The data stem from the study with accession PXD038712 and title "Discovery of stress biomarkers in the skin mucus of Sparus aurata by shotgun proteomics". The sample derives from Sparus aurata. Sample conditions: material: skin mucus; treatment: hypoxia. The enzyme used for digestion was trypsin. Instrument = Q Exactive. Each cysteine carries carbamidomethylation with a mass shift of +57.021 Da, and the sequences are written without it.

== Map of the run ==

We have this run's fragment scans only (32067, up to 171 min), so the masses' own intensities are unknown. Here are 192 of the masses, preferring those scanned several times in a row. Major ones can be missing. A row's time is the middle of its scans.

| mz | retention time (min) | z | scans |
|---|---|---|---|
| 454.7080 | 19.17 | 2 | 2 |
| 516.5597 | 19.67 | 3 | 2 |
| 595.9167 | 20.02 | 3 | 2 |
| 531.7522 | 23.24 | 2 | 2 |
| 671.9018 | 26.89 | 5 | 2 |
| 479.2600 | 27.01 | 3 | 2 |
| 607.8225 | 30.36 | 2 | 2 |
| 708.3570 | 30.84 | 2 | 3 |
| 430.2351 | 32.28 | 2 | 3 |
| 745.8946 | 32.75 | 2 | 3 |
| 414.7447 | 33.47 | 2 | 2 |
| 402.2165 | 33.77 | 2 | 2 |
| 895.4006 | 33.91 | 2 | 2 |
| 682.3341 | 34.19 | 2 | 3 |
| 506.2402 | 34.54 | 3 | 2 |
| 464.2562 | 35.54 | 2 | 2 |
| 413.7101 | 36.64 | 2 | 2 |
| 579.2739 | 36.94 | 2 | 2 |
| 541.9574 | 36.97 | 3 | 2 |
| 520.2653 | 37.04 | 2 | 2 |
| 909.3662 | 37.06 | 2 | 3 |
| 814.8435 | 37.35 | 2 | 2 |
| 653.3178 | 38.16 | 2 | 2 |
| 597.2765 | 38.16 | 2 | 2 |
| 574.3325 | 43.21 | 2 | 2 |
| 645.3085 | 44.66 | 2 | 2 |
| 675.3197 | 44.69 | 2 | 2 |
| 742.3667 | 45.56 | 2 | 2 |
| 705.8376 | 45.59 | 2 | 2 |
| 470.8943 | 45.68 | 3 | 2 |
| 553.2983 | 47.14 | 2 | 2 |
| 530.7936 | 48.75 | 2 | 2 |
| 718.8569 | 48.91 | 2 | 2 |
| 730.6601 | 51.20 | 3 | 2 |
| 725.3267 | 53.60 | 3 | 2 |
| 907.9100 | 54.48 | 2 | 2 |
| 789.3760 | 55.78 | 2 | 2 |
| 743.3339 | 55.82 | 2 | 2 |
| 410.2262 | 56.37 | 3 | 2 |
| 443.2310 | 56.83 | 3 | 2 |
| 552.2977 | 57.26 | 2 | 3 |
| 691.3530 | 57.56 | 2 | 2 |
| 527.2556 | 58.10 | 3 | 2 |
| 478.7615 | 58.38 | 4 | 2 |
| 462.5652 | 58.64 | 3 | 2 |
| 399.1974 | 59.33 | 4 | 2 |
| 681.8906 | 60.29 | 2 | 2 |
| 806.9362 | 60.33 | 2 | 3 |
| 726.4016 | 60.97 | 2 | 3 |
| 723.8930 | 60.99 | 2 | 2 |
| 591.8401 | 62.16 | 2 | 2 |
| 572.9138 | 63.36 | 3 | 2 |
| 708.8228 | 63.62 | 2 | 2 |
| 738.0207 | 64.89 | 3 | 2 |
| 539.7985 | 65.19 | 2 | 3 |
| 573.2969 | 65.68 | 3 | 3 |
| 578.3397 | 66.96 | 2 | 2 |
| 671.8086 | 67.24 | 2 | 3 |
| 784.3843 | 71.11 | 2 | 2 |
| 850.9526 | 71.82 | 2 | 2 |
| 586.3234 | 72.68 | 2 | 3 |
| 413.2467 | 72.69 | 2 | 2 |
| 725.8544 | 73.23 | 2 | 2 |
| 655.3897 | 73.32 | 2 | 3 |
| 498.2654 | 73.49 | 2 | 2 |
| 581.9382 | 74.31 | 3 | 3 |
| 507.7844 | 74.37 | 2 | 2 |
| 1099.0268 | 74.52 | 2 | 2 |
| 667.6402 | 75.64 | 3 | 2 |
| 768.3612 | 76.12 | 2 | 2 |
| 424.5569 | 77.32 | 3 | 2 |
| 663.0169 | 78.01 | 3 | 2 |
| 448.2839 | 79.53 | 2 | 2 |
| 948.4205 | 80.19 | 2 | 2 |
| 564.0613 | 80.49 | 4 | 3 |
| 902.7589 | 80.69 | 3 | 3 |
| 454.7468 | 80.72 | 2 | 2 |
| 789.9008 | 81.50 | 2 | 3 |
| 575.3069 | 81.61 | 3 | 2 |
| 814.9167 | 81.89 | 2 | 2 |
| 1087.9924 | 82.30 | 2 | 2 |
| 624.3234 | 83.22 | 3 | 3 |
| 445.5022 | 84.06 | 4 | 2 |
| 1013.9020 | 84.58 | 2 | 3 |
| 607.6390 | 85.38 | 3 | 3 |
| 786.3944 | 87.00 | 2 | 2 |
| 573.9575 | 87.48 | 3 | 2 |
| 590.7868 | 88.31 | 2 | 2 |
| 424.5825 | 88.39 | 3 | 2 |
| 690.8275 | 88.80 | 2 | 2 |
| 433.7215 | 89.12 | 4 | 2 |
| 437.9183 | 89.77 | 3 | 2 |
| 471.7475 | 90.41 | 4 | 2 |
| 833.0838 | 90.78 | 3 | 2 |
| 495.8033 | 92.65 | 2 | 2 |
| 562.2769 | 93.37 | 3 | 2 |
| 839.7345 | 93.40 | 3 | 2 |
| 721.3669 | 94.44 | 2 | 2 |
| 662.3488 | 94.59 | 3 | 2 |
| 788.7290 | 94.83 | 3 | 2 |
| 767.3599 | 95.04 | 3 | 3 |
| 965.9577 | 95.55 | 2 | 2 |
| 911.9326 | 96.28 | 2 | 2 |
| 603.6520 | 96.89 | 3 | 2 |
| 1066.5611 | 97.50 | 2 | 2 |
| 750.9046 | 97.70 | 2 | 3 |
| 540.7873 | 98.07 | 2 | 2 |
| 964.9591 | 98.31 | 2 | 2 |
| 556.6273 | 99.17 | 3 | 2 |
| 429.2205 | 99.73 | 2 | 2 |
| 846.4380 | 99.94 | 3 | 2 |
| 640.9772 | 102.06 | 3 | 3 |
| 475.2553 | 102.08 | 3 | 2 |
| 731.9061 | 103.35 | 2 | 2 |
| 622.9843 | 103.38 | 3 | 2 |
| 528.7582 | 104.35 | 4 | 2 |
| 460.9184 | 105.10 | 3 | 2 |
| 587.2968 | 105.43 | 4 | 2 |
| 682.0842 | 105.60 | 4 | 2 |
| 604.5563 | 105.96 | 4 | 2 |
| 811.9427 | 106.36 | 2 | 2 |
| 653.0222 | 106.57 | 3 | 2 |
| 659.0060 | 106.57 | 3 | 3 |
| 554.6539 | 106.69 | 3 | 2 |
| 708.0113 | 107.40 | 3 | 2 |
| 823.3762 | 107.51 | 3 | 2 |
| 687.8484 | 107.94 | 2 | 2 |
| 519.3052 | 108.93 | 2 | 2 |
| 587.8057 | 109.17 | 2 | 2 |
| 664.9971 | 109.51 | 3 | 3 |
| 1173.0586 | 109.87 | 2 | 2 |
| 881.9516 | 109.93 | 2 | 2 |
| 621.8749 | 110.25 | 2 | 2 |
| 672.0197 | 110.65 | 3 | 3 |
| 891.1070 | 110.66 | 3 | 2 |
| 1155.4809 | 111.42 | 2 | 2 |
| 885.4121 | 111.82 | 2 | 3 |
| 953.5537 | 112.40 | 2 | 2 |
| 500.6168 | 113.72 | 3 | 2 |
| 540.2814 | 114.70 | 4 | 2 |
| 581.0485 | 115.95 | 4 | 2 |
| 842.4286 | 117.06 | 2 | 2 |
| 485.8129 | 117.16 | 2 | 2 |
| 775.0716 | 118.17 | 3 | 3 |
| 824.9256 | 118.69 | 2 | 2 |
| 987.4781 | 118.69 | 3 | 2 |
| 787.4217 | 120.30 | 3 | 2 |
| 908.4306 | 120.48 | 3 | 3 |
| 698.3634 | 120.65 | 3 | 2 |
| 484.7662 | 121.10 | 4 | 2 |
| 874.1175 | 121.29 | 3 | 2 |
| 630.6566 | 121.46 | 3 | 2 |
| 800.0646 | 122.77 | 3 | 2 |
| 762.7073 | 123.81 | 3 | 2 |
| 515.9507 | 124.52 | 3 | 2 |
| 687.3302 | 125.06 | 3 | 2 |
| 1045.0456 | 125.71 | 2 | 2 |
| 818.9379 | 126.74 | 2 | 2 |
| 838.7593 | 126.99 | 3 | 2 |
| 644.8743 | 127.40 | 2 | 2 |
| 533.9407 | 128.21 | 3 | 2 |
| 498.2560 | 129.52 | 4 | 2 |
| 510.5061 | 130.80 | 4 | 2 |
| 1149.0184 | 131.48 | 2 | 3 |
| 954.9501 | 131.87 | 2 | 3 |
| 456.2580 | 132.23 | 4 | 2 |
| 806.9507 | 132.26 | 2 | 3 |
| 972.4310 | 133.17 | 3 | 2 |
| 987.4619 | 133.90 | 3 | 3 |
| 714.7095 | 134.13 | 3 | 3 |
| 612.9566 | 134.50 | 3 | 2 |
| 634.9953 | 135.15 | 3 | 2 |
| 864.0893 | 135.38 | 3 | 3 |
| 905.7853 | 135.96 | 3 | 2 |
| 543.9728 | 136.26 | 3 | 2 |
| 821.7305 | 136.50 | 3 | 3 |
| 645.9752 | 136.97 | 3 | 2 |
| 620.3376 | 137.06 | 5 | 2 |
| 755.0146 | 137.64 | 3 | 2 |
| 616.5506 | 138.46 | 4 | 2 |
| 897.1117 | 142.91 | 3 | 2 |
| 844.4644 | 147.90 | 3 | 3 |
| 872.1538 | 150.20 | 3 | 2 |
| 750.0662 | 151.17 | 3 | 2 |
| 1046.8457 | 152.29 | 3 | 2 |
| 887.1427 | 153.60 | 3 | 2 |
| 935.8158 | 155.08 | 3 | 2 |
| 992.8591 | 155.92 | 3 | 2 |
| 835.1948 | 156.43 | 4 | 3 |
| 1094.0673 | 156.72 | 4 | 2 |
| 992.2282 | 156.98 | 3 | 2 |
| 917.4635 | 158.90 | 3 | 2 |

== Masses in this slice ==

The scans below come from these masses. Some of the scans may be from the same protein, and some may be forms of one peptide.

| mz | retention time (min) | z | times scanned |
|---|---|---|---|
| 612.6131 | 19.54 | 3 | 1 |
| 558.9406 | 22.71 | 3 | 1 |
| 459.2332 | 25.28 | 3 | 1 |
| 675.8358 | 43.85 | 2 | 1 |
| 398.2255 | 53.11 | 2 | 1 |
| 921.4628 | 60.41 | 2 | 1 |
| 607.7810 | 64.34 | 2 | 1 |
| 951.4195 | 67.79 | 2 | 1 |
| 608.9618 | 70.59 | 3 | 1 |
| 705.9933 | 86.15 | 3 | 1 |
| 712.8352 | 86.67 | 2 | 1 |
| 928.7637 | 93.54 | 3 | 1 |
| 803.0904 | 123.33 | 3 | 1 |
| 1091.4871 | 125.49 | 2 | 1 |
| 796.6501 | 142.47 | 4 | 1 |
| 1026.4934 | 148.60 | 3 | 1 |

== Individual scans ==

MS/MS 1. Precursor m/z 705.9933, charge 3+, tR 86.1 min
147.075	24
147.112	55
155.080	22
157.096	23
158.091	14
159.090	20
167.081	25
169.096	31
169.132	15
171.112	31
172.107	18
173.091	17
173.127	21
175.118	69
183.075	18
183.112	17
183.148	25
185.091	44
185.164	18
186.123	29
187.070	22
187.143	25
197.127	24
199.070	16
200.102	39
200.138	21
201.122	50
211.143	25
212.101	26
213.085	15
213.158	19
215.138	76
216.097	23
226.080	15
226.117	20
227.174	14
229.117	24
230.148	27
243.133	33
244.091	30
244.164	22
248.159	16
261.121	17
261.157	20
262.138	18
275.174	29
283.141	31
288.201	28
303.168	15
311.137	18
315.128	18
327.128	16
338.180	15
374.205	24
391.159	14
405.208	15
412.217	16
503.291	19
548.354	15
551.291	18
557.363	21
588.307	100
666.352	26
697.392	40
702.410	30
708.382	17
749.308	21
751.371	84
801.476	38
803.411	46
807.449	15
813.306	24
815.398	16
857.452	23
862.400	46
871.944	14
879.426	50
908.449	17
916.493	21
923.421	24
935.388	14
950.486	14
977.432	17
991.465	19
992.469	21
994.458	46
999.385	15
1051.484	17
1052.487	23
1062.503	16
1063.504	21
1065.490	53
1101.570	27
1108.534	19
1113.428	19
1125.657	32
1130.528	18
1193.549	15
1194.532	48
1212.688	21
Interpreted peaks:
175.118 → y1+
288.201 → y2+
588.307 → y5+
751.371 → y6+
879.426 → y7+
994.458 → y8+
1065.490 → y9+
1193.549 → y10+
230.148 → b2+
923.421 → b8+
1051.484 → b9+
158.091 → y1-NH3+
862.400 → y7-NH3+
977.432 → y8-NH3+
315.128 → internal QAD
391.159 → internal FDQ
ID: TKFDQMTAQADQYGNELR (0.90)
From: Intermediate filament protein ON3-like (LOC115585627, A0A671YCQ4)

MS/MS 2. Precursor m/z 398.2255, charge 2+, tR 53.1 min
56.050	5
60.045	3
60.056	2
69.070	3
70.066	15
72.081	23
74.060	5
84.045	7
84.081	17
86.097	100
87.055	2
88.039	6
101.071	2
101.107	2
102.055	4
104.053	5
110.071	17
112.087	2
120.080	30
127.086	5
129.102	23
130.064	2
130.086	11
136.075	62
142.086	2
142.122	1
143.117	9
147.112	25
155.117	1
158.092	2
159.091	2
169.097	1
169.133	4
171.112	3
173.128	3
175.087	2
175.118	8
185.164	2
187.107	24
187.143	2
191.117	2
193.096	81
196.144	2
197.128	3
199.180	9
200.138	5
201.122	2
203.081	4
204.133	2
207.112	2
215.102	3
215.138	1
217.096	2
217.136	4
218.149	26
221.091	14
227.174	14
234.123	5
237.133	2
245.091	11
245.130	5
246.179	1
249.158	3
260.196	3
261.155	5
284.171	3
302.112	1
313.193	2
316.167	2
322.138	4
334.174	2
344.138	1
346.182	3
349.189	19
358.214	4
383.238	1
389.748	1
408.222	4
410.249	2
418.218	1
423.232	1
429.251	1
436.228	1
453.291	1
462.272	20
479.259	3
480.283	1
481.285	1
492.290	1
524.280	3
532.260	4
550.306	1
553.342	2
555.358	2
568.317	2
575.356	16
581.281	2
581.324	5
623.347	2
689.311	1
Interpreted peaks:
147.112 → y1+
218.149 → y2+
349.189 → y3+
462.272 → y4+
575.356 → y5+
221.091 → b2+
334.174 → b3+
129.102 → y1-H2O+
130.086 → y1-NH3+
200.138 → y2-H2O+
201.122 → y2-NH3+
203.081 → b2-H2O+
316.167 → b3-H2O+
429.251 → b4-H2O+
193.096 → a2+
199.180 → internal IL-CO
217.136 → internal LM-CO
227.174 → internal IL
245.130 → internal LM
358.214 → internal ILM
84.081 → K-NH3 immonium
86.097 → L/I immonium
101.107 → K immonium
104.053 → M immonium
136.075 → Y immonium
ID: GYILMAK (0.98)
From: Cathepsin L (CTSL, A0A2R2YUM7)
Another precursor seems to contribute: RPVGASFAFGGK, 3+, precursor 398.55. Ions: y2+ 204.133, y3+ 261.155, y4+ 408.222, b4+ 410.249, y5+ 479.259, b5+ 481.285, b6+ 568.317

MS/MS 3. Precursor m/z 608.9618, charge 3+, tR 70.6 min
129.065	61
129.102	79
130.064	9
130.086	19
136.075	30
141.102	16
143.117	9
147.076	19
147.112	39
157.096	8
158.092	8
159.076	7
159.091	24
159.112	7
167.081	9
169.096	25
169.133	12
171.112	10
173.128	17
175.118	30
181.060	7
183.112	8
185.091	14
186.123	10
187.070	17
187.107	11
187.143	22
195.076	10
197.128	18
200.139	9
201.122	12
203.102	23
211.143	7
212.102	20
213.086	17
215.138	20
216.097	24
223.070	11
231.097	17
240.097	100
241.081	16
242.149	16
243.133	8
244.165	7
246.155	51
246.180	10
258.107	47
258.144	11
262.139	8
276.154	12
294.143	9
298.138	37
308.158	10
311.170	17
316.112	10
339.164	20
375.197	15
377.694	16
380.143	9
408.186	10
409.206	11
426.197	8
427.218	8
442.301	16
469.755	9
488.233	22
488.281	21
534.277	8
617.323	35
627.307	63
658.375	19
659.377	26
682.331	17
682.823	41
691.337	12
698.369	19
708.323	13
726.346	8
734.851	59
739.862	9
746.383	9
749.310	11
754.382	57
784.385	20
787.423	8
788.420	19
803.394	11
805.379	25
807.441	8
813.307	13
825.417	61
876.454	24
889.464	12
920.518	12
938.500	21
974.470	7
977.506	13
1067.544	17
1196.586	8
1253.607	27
Interpreted peaks:
175.118 → y1+
246.155 → y2+
375.197 → y3+
488.281 → y4+
617.323 → y5+
754.382 → y6+
377.694 → y6++
825.417 → y7+
938.500 → y8+
469.755 → y8++
1067.544 → y9+
534.277 → y9++
1196.586 → y10+
1253.607 → y11+
627.307 → y11++
691.337 → y12++
734.851 → y13++
784.385 → y14++
258.107 → b2+
158.092 → y1-NH3+
682.331 → y12-H2O++
682.823 → y12-NH3++
726.346 → y13-NH3++
240.097 → b2-H2O+
241.081 → b2-NH3+
339.164 → b3-H2O+
426.197 → b4-H2O+
159.076 → internal GE-CO
159.112 → internal VS-CO
169.096 → internal VS-H2O
187.070 → internal GE
187.107 → internal VS
215.138 → internal EL-CO
216.097 → internal SQ
243.133 → internal EL
316.112 → internal GEE
ID: EQVSQGEELAHEIEAR (0.99)
From: Rho GTPase-activating protein 35 (ARHGAP35, A0A671W3B9)

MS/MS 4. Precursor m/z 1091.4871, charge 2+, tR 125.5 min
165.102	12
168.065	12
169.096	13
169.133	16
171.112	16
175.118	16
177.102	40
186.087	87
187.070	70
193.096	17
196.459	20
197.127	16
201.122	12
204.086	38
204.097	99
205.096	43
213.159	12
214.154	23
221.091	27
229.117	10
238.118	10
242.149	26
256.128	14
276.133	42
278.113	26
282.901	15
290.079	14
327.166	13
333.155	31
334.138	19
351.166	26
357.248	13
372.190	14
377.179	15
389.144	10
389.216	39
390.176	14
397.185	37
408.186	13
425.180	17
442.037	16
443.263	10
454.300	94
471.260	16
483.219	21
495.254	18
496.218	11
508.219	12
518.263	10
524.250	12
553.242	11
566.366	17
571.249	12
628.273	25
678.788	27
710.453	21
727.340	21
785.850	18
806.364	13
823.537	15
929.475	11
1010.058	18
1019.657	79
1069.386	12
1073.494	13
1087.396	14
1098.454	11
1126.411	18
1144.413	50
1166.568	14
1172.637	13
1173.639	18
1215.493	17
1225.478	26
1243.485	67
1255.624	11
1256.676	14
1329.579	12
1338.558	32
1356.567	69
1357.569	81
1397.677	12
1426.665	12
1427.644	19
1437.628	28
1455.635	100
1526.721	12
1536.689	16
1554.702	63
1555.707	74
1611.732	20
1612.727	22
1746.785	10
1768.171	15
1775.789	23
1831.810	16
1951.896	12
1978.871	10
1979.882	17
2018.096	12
Interpreted peaks:
204.097 → y2+
351.166 → y3+
408.186 → y4+
571.249 → y5+
628.273 → y6+
727.340 → y7+
290.079 → b2+
1087.396 → b9+
1144.413 → b10+
1243.485 → b11+
1356.567 → b12+
678.788 → b12++
1455.635 → b13+
1554.702 → b14+
1611.732 → b15+
806.364 → b15++
1831.810 → b17+
1978.871 → b18+
186.087 → y2-H2O+
187.070 → y2-NH3+
333.155 → y3-H2O+
334.138 → y3-NH3+
390.176 → y4-H2O+
1069.386 → b9-H2O+
1126.411 → b10-H2O+
1225.478 → b11-H2O+
1338.558 → b12-H2O+
1437.628 → b13-H2O+
1536.689 → b14-H2O+
1215.493 → a11+
1427.644 → a13+
278.113 → internal GYG
377.179 → internal VGYG
425.180 → internal GYGF
496.218 → internal YGFQ
1357.569 → b12+ isotope
1555.707 → b14+ isotope
1612.727 → b15+ isotope
1979.882 → b18+ isotope
ID: ECSSEELDHGVLVVGYGFQG (0.99)
From: Cathepsin L (CTSL, A0A2R2YUM7)

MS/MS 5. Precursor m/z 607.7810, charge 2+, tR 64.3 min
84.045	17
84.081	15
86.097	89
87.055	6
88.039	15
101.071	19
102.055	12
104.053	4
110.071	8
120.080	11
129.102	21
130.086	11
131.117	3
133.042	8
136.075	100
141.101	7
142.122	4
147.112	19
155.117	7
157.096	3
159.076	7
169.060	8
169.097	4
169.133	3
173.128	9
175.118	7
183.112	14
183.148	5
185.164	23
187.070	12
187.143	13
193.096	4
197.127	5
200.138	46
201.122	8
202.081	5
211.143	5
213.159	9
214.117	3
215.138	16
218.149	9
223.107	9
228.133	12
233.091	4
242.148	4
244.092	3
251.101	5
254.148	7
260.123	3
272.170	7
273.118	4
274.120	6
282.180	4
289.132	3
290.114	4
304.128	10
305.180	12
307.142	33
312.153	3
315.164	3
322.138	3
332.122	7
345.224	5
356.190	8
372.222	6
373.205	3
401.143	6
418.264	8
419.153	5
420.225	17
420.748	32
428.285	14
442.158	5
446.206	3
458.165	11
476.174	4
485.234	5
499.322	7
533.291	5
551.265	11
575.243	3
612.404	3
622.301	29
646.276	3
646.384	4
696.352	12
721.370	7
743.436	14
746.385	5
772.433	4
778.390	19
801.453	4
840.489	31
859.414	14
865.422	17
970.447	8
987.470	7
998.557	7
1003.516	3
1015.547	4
Interpreted peaks:
147.112 → y1+
307.142 → y2+
420.225 → y3+
551.265 → y4+
622.301 → y5+
721.370 → y6+
778.390 → y7+
865.422 → y8+
187.070 → b2+
129.102 → y1-H2O+
130.086 → y1-NH3+
289.132 → y2-H2O+
290.114 → y2-NH3+
169.060 → b2-H2O+
332.122 → b3-H2O+
419.153 → b4-H2O+
476.174 → b5-H2O+
575.243 → b6-H2O+
646.276 → b7-H2O+
102.055 → a1+
159.076 → a2+
322.138 → a3+
228.133 → internal GVA
315.164 → internal SGVA
84.045 → E-H2O immonium
84.081 → K-NH3 immonium
86.097 → L/I immonium
104.053 → M immonium
133.042 → C(cam) immonium
136.075 → Y immonium
ID: EGYSGVAMLCK (0.99)
From: DNA-(apurinic or apyrimidinic site) endonuclease (APEX1, A0A671VI81)

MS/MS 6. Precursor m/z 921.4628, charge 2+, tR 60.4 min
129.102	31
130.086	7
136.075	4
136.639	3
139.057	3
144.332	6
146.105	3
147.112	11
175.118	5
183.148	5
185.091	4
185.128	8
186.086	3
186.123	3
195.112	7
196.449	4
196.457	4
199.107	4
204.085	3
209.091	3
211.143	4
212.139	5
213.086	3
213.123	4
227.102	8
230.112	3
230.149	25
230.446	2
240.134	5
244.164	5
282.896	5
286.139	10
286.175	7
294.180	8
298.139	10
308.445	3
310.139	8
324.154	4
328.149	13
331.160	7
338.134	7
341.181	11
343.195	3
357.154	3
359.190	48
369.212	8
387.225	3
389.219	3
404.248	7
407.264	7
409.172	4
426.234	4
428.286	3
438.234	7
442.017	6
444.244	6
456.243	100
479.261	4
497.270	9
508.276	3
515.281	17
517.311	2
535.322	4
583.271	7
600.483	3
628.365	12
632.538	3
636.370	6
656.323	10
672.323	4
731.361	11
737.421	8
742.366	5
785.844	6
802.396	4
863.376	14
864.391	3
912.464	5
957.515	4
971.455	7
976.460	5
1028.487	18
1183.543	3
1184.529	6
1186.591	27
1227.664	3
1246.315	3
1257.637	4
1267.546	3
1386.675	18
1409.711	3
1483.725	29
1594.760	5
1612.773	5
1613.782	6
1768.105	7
Interpreted peaks:
147.112 → y1+
863.376 → y7+
976.460 → y8+
1186.591 → y10+
1257.637 → y11+
1612.773 → y14+
230.149 → b2+
359.190 → b3+
456.243 → b4+
656.323 → b6+
1386.675 → b12+
1483.725 → b13+
742.366 → b13++
129.102 → y1-H2O+
130.086 → y1-NH3+
1594.760 → y14-H2O+
212.139 → b2-H2O+
213.123 → b2-NH3+
341.181 → b3-H2O+
438.234 → b4-H2O+
183.148 → internal PI-CO
185.091 → internal DP-CO
195.112 → internal PP
199.107 → internal EP-CO
209.091 → internal EP-H2O
211.143 → internal PI
213.086 → internal DP
227.102 → internal EP
298.139 → internal PEA
310.139 → internal DPP
508.276 → internal PEAPI
731.361 → internal PILYED
136.075 → Y immonium
1613.782 → y14+ isotope
ID: TKEPEAPILYEDPPDK (0.99)
From: DNA-(apurinic or apyrimidinic site) endonuclease (APEX1, A0A671VI81)

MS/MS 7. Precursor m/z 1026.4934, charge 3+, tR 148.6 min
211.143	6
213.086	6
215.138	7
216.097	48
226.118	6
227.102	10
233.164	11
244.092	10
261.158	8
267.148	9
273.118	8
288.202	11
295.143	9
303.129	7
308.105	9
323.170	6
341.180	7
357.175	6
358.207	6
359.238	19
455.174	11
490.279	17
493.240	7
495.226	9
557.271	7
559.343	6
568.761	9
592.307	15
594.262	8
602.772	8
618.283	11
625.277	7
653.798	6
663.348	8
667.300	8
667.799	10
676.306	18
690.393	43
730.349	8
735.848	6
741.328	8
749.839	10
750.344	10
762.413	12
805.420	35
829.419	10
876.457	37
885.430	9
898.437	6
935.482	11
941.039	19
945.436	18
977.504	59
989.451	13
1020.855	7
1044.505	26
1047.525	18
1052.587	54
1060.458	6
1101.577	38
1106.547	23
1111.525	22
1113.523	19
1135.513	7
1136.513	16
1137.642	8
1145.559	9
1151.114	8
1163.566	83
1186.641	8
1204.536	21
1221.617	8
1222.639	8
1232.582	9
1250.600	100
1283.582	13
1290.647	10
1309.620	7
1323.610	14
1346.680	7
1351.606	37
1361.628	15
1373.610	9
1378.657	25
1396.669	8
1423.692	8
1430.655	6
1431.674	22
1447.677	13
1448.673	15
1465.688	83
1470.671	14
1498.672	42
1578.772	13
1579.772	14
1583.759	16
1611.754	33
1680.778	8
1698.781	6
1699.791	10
Interpreted peaks: -
ID: no confident match

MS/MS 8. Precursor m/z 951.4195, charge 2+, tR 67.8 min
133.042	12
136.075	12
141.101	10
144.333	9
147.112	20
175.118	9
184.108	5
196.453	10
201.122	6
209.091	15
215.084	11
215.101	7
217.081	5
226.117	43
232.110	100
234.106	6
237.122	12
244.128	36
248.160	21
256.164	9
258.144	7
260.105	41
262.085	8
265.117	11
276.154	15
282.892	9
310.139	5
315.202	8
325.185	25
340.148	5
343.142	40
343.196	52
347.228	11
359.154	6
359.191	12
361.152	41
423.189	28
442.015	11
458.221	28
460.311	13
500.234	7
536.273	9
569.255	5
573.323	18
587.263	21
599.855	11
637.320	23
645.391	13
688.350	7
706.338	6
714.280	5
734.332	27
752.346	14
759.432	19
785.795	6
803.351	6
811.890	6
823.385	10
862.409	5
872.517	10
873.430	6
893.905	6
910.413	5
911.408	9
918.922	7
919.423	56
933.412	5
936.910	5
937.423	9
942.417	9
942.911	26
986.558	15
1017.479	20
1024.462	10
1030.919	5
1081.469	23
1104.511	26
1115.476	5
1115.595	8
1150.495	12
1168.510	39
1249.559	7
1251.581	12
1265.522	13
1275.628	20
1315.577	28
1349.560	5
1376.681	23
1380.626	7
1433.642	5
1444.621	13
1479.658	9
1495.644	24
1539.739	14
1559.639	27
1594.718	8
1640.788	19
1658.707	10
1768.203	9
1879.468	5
Interpreted peaks:
147.112 → y1+
276.154 → y2+
423.189 → y3+
536.273 → y4+
637.320 → y5+
752.346 → y6+
823.385 → y7+
937.423 → y8+
1024.462 → y9+
1081.469 → y10+
1168.510 → y11+
1315.577 → y12+
1444.621 → y13+
1559.639 → y14+
1658.707 → y15+
893.905 → y16++
244.128 → b2+
343.196 → b3+
458.221 → b4+
587.263 → b5+
734.332 → b6+
1150.495 → b11+
1265.522 → b12+
1479.658 → b14+
258.144 → y2-H2O+
359.191 → y3-CH4SO+
573.323 → y5-CH4SO+
688.350 → y6-CH4SO+
873.430 → y8-CH4SO+
919.423 → y8-H2O+
1017.479 → y10-CH4SO+
1104.511 → y11-CH4SO+
1251.581 → y12-CH4SO+
1380.626 → y13-CH4SO+
1495.644 → y14-CH4SO+
1594.718 → y15-CH4SO+
226.117 → b2-H2O+
325.185 → b3-H2O+
569.255 → b5-H2O+
803.351 → b7-H2O+
315.202 → a3+
706.338 → a6+
942.417 → prec-H2O++
942.911 → prec-NH3++
215.101 → internal VD
217.081 → internal DT
ID: DKVDEFSGSNADTLM[+15.9949]EK (0.90)
From: Thioredoxin (txnb, A0A671UH17)
Another precursor seems to contribute: CVTYTCENINGQLVTK, 2+, precursor 950.45. Ions: y2+ 248.160, b2+ 260.105, y3+ 347.228, b3+ 361.152, y4+ 460.311, y6+ 645.391, y7+ 759.432, y8+ 872.517, y9+ 986.558, y10+ 1115.595, y11+ 1275.628, y12+ 1376.681, y13+ 1539.739, y14+ 1640.788

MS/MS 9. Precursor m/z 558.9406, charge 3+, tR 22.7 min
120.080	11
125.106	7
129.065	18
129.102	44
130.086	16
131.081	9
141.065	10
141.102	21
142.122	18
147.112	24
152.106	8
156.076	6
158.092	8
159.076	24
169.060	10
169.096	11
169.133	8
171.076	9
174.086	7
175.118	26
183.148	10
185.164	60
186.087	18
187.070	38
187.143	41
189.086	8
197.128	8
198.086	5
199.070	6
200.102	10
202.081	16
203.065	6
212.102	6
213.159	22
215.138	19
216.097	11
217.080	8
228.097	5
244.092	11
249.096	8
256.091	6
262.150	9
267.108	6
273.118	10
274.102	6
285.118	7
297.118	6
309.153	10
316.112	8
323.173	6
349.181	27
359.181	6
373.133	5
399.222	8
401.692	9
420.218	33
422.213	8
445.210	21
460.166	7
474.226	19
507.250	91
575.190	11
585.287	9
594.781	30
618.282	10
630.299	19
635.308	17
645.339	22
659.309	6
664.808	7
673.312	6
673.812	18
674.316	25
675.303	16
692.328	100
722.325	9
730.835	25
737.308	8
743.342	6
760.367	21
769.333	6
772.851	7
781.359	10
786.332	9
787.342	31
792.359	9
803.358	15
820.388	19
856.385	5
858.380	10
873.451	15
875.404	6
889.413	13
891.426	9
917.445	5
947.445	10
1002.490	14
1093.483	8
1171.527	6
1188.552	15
Interpreted peaks:
147.112 → y1+
131.081 → y2++
645.339 → y6+
323.173 → y6++
760.367 → y7+
873.451 → y8+
1002.490 → y9+
1188.552 → y11+
594.781 → y11++
630.299 → y12++
673.812 → y13++
730.835 → y14++
781.359 → y15++
215.138 → b2+
673.312 → b7+
129.102 → y1-H2O+
130.086 → y1-NH3+
743.342 → y7-NH3+
1171.527 → y11-NH3+
664.808 → y13-H2O++
722.325 → y14-NH3++
772.851 → y15-NH3++
197.128 → b2-H2O+
187.143 → a2+
198.086 → internal SAG-H2O
216.097 → internal SAG
273.118 → internal NSA
316.112 → internal GEE
674.316 → y13++ isotope
ID: LTNSAGEELDGRGNNK (0.99)
From: Survival of motor neuron-related-splicing factor 30 (TDRD3, A0A671XV42)

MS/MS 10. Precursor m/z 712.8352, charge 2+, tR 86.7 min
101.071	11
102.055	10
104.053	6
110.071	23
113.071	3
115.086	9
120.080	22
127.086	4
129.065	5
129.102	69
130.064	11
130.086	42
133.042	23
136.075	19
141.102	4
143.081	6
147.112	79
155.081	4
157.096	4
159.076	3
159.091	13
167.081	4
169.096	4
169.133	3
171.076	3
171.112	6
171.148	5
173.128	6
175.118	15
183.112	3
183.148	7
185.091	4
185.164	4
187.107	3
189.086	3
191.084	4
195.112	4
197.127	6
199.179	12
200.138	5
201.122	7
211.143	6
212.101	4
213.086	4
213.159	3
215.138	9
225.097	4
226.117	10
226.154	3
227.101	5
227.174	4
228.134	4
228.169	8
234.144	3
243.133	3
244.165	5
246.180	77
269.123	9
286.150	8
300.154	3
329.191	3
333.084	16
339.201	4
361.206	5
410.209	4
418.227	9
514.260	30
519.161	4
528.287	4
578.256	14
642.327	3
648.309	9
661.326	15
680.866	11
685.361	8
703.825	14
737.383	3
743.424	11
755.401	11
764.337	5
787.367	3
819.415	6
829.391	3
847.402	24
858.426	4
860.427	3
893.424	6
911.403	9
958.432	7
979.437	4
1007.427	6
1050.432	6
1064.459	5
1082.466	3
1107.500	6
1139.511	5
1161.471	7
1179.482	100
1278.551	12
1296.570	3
Interpreted peaks:
147.112 → y1+
246.180 → y2+
361.206 → y3+
418.227 → y4+
578.256 → y5+
764.337 → y6+
911.403 → y7+
1139.511 → y9+
648.309 → y10++
286.150 → b2+
514.260 → b4+
661.326 → b5+
847.402 → b6+
1007.427 → b7+
1064.459 → b8+
1179.482 → b9+
1278.551 → b10+
129.102 → y1-H2O+
130.086 → y1-NH3+
228.169 → y2-H2O+
269.123 → b2-NH3+
829.391 → b6-H2O+
1161.471 → b9-H2O+
102.055 → a1+
819.415 → a6+
979.437 → a7+
703.825 → prec-H2O++
333.084 → internal CGD
519.161 → internal WCGD
120.080 → F immonium
133.042 → C(cam) immonium
159.091 → W immonium
ID: ERLDFWCGDVK (0.99)
From: 26S proteasome non-ATPase regulatory subunit 13 (PSMD13, A0A671WLZ0)

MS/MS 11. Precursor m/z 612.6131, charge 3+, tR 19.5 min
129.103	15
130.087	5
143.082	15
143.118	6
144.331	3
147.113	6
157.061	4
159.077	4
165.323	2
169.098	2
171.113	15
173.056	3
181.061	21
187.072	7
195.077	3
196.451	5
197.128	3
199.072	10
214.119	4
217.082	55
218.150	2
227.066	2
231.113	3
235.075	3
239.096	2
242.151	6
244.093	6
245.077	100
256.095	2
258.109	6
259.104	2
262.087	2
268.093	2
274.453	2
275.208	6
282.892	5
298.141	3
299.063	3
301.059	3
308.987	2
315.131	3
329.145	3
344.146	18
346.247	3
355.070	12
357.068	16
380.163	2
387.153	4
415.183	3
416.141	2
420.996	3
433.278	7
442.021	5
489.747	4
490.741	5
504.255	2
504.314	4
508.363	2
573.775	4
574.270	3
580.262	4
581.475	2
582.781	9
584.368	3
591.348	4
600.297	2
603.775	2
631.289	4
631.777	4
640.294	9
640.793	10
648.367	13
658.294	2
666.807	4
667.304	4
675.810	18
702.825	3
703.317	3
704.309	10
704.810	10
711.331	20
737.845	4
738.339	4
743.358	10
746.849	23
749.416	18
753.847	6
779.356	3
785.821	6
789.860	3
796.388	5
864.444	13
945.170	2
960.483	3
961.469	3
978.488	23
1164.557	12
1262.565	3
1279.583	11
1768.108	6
Interpreted peaks:
147.113 → y1+
275.208 → y2+
346.247 → y3+
433.278 → y4+
504.314 → y5+
591.348 → y6+
648.367 → y7+
749.416 → y8+
864.444 → y9+
978.488 → y10+
489.747 → y10++
1164.557 → y12+
582.781 → y12++
1279.583 → y13+
640.294 → y13++
675.810 → y14++
711.331 → y15++
746.849 → y16++
796.388 → y17++
245.077 → b2+
344.146 → b3+
415.183 → b4+
129.103 → y1-H2O+
130.087 → y1-NH3+
960.483 → y10-H2O+
961.469 → y10-NH3+
573.775 → y12-H2O++
574.270 → y12-NH3++
631.289 → y13-H2O++
631.777 → y13-NH3++
666.807 → y14-H2O++
667.304 → y14-NH3++
702.825 → y15-NH3++
737.845 → y16-H2O++
738.339 → y16-NH3++
227.066 → b2-H2O+
217.082 → a2+
143.082 → internal AA
143.118 → internal VA-CO
159.077 → internal TG
171.113 → internal VA
173.056 → internal DG
187.072 → internal AD
214.119 → internal AAA
242.151 → internal VAA
244.093 → internal EN
258.109 → internal AAD
315.131 → internal AADG
329.145 → internal AAAD
416.141 → internal DGEN
640.793 → y13++ isotope
ID: DEVAAADGENDTGSASAKK (0.99)
From: DNA-(apurinic or apyrimidinic site) endonuclease (APEX1, A0A671VI81)

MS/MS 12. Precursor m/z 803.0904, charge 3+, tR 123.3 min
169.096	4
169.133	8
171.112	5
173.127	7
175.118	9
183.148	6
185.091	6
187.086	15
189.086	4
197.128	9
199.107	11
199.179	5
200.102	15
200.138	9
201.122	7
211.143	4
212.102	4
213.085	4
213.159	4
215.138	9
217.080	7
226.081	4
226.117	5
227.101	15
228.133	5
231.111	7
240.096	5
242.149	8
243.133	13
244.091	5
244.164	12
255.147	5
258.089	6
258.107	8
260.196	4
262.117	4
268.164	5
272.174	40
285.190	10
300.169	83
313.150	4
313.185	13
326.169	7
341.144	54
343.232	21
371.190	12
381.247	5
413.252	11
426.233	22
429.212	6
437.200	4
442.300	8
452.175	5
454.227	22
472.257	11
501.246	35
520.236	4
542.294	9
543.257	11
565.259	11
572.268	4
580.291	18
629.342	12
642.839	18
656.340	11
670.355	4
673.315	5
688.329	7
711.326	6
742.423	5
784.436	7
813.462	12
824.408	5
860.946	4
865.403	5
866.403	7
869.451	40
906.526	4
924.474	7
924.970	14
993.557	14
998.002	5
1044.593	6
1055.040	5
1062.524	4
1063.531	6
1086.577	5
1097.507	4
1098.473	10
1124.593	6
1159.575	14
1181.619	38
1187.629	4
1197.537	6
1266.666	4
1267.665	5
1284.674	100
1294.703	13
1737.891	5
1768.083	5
Interpreted peaks:
244.164 → y2+
501.246 → y4+
629.342 → y5+
742.423 → y6+
813.462 → y7+
1086.577 → y9+
1187.629 → y10+
1284.674 → y11+
642.839 → y11++
1737.891 → y15+
869.451 → y15++
998.002 → y17++
300.169 → b2+
413.252 → b3+
542.294 → b4+
670.355 → b5+
1266.666 → y11-H2O+
860.946 → y15-NH3++
924.474 → y16-H2O++
924.970 → y16-NH3++
272.174 → a2+
341.144 → internal PEN
371.190 → internal IEQ
426.233 → internal NIPT
429.212 → internal WIE
454.227 → internal PENI
543.257 → internal PTCLA
656.340 → internal PTCLAL
1267.665 → y11-H2O+ isotope
ID: LWIEQPENIPTCLALKPCPK (0.99)
From: peptidyl-tRNA hydrolase (PTRHD1, A0A671V449)
Another precursor seems to contribute: AGALLGMSTSYIVPVK, 2+, precursor 803.95. Ions: b3+ 200.102, b4+ 313.185, y3+ 343.232, y4+ 442.300, y8+ 906.526, y9+ 993.557, y10+ 1124.593, y11+ 1181.619, y12+ 1294.703

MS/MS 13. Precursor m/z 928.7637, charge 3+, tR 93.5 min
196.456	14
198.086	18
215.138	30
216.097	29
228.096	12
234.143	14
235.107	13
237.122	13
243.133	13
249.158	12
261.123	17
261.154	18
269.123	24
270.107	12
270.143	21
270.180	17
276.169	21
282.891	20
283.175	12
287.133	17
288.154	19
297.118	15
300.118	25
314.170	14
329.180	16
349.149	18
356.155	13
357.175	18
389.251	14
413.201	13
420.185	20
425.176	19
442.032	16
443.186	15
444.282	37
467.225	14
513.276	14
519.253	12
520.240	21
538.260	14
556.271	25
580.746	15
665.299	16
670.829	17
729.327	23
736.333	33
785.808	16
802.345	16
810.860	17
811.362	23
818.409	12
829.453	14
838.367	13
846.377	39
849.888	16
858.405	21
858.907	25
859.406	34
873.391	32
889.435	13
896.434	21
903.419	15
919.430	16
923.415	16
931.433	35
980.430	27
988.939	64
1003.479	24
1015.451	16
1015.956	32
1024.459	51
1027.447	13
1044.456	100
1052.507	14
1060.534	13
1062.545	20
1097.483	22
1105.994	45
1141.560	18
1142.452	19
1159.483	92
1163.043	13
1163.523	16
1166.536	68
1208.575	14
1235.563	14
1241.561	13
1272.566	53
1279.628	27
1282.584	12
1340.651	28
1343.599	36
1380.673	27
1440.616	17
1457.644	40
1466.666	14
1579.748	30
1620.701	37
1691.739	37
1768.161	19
Interpreted peaks: -
ID: unidentified
Several fragments fit a peptide of similar m/z: ALEYTIYNQELNETR, 2+, precursor 928.96. Ions: y2+ 276.169, b3+ 314.170, y4+ 519.253, y7+ 889.435, y8+ 1003.479, y9+ 1166.536, y10+ 1279.628, y11+ 1380.673

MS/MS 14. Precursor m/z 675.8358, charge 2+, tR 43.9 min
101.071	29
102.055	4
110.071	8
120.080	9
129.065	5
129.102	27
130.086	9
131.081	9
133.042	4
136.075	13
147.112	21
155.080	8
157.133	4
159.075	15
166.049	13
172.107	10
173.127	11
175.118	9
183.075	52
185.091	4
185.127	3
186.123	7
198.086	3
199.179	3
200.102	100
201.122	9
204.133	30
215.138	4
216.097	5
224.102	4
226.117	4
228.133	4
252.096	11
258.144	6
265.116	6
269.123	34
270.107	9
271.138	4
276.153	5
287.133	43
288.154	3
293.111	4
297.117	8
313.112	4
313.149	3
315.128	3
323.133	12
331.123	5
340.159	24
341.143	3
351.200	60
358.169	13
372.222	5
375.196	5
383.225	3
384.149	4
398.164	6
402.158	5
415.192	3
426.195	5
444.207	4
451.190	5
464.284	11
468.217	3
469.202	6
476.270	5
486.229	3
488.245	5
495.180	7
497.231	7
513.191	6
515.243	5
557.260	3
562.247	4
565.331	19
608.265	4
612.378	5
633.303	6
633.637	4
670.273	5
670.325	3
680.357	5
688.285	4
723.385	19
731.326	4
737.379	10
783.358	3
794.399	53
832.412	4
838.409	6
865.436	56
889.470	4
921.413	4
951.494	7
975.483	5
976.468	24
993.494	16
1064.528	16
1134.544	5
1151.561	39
Interpreted peaks:
147.112 → y1+
204.133 → y2+
351.200 → y3+
464.284 → y4+
565.331 → y5+
680.357 → y6+
737.379 → y7+
794.399 → y8+
865.436 → y9+
993.494 → y10+
1064.528 → y11+
1151.561 → y12+
200.102 → b2+
287.133 → b3+
358.169 → b4+
486.229 → b5+
557.260 → b6+
129.102 → y1-H2O+
130.086 → y1-NH3+
186.123 → y2-H2O+
975.483 → y10-H2O+
976.468 → y10-NH3+
488.245 → y10-H2O++
1134.544 → y12-NH3+
183.075 → b2-NH3+
269.123 → b3-H2O+
270.107 → b3-NH3+
340.159 → b4-H2O+
341.143 → b4-NH3+
468.217 → b5-H2O+
469.202 → b5-NH3+
172.107 → a2+
129.065 → internal AG
131.081 → internal SA-CO
159.075 → internal SA
198.086 → internal QS-H2O
215.138 → internal TI
216.097 → internal QS
271.138 → internal AQA
331.123 → internal GGDT
415.192 → internal QSAQ
101.071 → Q immonium
120.080 → F immonium
ID: AQSAQAGGDTIFGK (0.99)
From: Histidine triad nucleotide binding protein 1 (hint1, A0A671YHM7)

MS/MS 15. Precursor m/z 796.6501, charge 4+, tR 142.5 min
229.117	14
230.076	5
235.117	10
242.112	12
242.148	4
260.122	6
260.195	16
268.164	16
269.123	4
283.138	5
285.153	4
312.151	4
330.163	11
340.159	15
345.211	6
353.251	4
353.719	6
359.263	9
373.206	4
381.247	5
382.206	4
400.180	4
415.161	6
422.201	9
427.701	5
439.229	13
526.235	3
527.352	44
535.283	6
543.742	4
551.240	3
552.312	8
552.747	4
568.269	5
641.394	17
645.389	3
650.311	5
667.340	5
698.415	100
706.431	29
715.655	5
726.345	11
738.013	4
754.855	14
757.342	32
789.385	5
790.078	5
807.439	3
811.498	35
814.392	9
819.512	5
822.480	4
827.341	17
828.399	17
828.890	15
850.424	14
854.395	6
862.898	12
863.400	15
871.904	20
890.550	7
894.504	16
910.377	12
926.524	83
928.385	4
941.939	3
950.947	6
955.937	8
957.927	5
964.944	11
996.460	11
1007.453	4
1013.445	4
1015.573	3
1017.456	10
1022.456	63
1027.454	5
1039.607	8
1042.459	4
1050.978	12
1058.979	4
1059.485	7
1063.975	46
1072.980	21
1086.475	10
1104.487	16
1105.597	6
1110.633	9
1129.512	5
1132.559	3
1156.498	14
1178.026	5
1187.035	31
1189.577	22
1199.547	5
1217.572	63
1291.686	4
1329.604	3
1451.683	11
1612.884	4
Interpreted peaks:
260.195 → y2+
359.263 → y3+
527.352 → y5+
641.394 → y6+
698.415 → y7+
811.498 → y8+
926.524 → y9+
1039.607 → y10+
230.076 → b2+
757.342 → b6+
854.395 → b7+
427.701 → b7++
1017.456 → b8+
1104.487 → b9+
552.747 → b9++
1217.572 → b10+
1451.683 → b12+
726.345 → b12++
754.855 → b13++
871.904 → b15++
964.944 → b16++
1022.456 → b17++
1072.980 → b18++
715.655 → b18+++
1129.512 → b19++
1187.035 → b20++
1086.475 → b9-H2O+
543.742 → b9-H2O++
862.898 → b15-H2O++
955.937 → b16-H2O++
1013.445 → b17-H2O++
1063.975 → b18-H2O++
1178.026 → b20-H2O++
1189.577 → a10+
229.117 → internal LD
235.117 → internal PH
268.164 → internal PAV
269.123 → internal GNP
283.138 → internal NPA
285.153 → internal LGN
312.151 → internal DTL-H2O
330.163 → internal DTL
340.159 → internal GNPA
381.247 → internal PAVL
382.206 → internal LGNP
400.180 → internal DLGN
526.235 → internal PHGFS
863.400 → b15-H2O++ isotope
ID: DNIREEPYSLPHGFSWDTLDLGNPAVLK (0.99)
From: Glycylpeptide N-tetradecanoyltransferase (NMT1, A0A671W3B6)

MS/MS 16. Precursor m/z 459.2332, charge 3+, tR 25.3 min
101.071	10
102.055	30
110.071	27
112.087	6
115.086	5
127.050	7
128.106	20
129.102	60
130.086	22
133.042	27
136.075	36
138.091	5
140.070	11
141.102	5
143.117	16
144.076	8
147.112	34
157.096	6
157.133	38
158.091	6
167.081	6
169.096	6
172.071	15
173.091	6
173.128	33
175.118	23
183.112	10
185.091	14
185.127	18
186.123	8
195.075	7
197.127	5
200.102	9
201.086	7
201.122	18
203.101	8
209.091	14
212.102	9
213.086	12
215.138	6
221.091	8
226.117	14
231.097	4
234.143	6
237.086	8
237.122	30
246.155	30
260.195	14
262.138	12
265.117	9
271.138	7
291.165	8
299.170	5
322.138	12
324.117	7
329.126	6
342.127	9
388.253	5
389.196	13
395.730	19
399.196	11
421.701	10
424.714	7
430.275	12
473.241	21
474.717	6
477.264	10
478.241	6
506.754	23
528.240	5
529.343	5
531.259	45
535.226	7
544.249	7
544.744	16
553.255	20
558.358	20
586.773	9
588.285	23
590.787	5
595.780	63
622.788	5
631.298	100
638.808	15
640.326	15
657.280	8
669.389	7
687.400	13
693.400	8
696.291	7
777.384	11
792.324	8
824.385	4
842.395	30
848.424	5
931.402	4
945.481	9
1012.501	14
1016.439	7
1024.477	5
Interpreted peaks:
147.112 → y1+
262.138 → y2+
399.196 → y3+
200.102 → y3++
528.240 → y4+
657.280 → y5+
842.395 → y7+
421.701 → y7++
478.241 → y8++
1012.501 → y9+
506.754 → y9++
588.285 → y10++
638.808 → y11++
201.122 → b2+
129.102 → y1-H2O+
130.086 → y1-NH3+
824.385 → y7-H2O+
183.112 → b2-H2O+
173.128 → a2+
322.138 → internal TYG
102.055 → E immonium
110.071 → H immonium
136.075 → Y immonium
ID: VTYGIGKEEHDK (0.99)
From: DNA-(apurinic or apyrimidinic site) endonuclease (APEX1, A0A671VI81)
Another precursor seems to contribute: NGVCPAHYSVGSK, 3+, precursor 459.22. Ions: b2+ 172.071, y2+ 234.143, b3+ 271.138, y3+ 291.165, y5+ 477.264, y6+ 640.326, y7+ 777.384, y8+ 848.424

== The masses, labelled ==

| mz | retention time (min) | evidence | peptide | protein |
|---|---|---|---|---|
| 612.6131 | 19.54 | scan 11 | DEVAAADGENDTGSASAKK | APEX1 |
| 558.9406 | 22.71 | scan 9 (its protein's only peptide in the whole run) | LTNSAGEELDGRGNNK | TDRD3 (rests on one peptide) |
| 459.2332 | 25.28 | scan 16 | VTYGIGKEEHDK | APEX1 |
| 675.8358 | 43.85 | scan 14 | AQSAQAGGDTIFGK | hint1 |
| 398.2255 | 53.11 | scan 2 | GYILMAK | CTSL |
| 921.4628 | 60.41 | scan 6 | TKEPEAPILYEDPPDK | APEX1 |
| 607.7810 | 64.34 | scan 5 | EGYSGVAMLCK | APEX1 |
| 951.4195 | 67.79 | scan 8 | DKVDEFSGSNADTLM[+15.9949]EK | txnb |
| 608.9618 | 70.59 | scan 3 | EQVSQGEELAHEIEAR | ARHGAP35 |
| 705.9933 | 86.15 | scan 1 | TKFDQMTAQADQYGNELR | Intermediate filament protein ON3-like (A0A671YCQ4) |
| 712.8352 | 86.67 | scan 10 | ERLDFWCGDVK | PSMD13 |
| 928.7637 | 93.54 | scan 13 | no label | - |
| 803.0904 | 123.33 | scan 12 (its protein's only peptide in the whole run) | LWIEQPENIPTCLALKPCPK | PTRHD1 (rests on one peptide) |
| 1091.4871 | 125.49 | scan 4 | ECSSEELDHGVLVVGYGFQG | CTSL |
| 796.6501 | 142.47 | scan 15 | DNIREEPYSLPHGFSWDTLDLGNPAVLK | NMT1 |
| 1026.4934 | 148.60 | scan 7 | no label | - |

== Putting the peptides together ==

- Scans 2 and 4: 2 peptides of Cathepsin L (CTSL, A0A2R2YUM7). These scans cover residues 271-290 and 313-319 of its 336 residues.
- Scans 5, 6, 11 and 16: 4 peptides of DNA-(apurinic or apyrimidinic site) endonuclease (APEX1, A0A671VI81). These scans cover residues 67-85, 89-104, 179-189 and 195-206 of its 370 residues.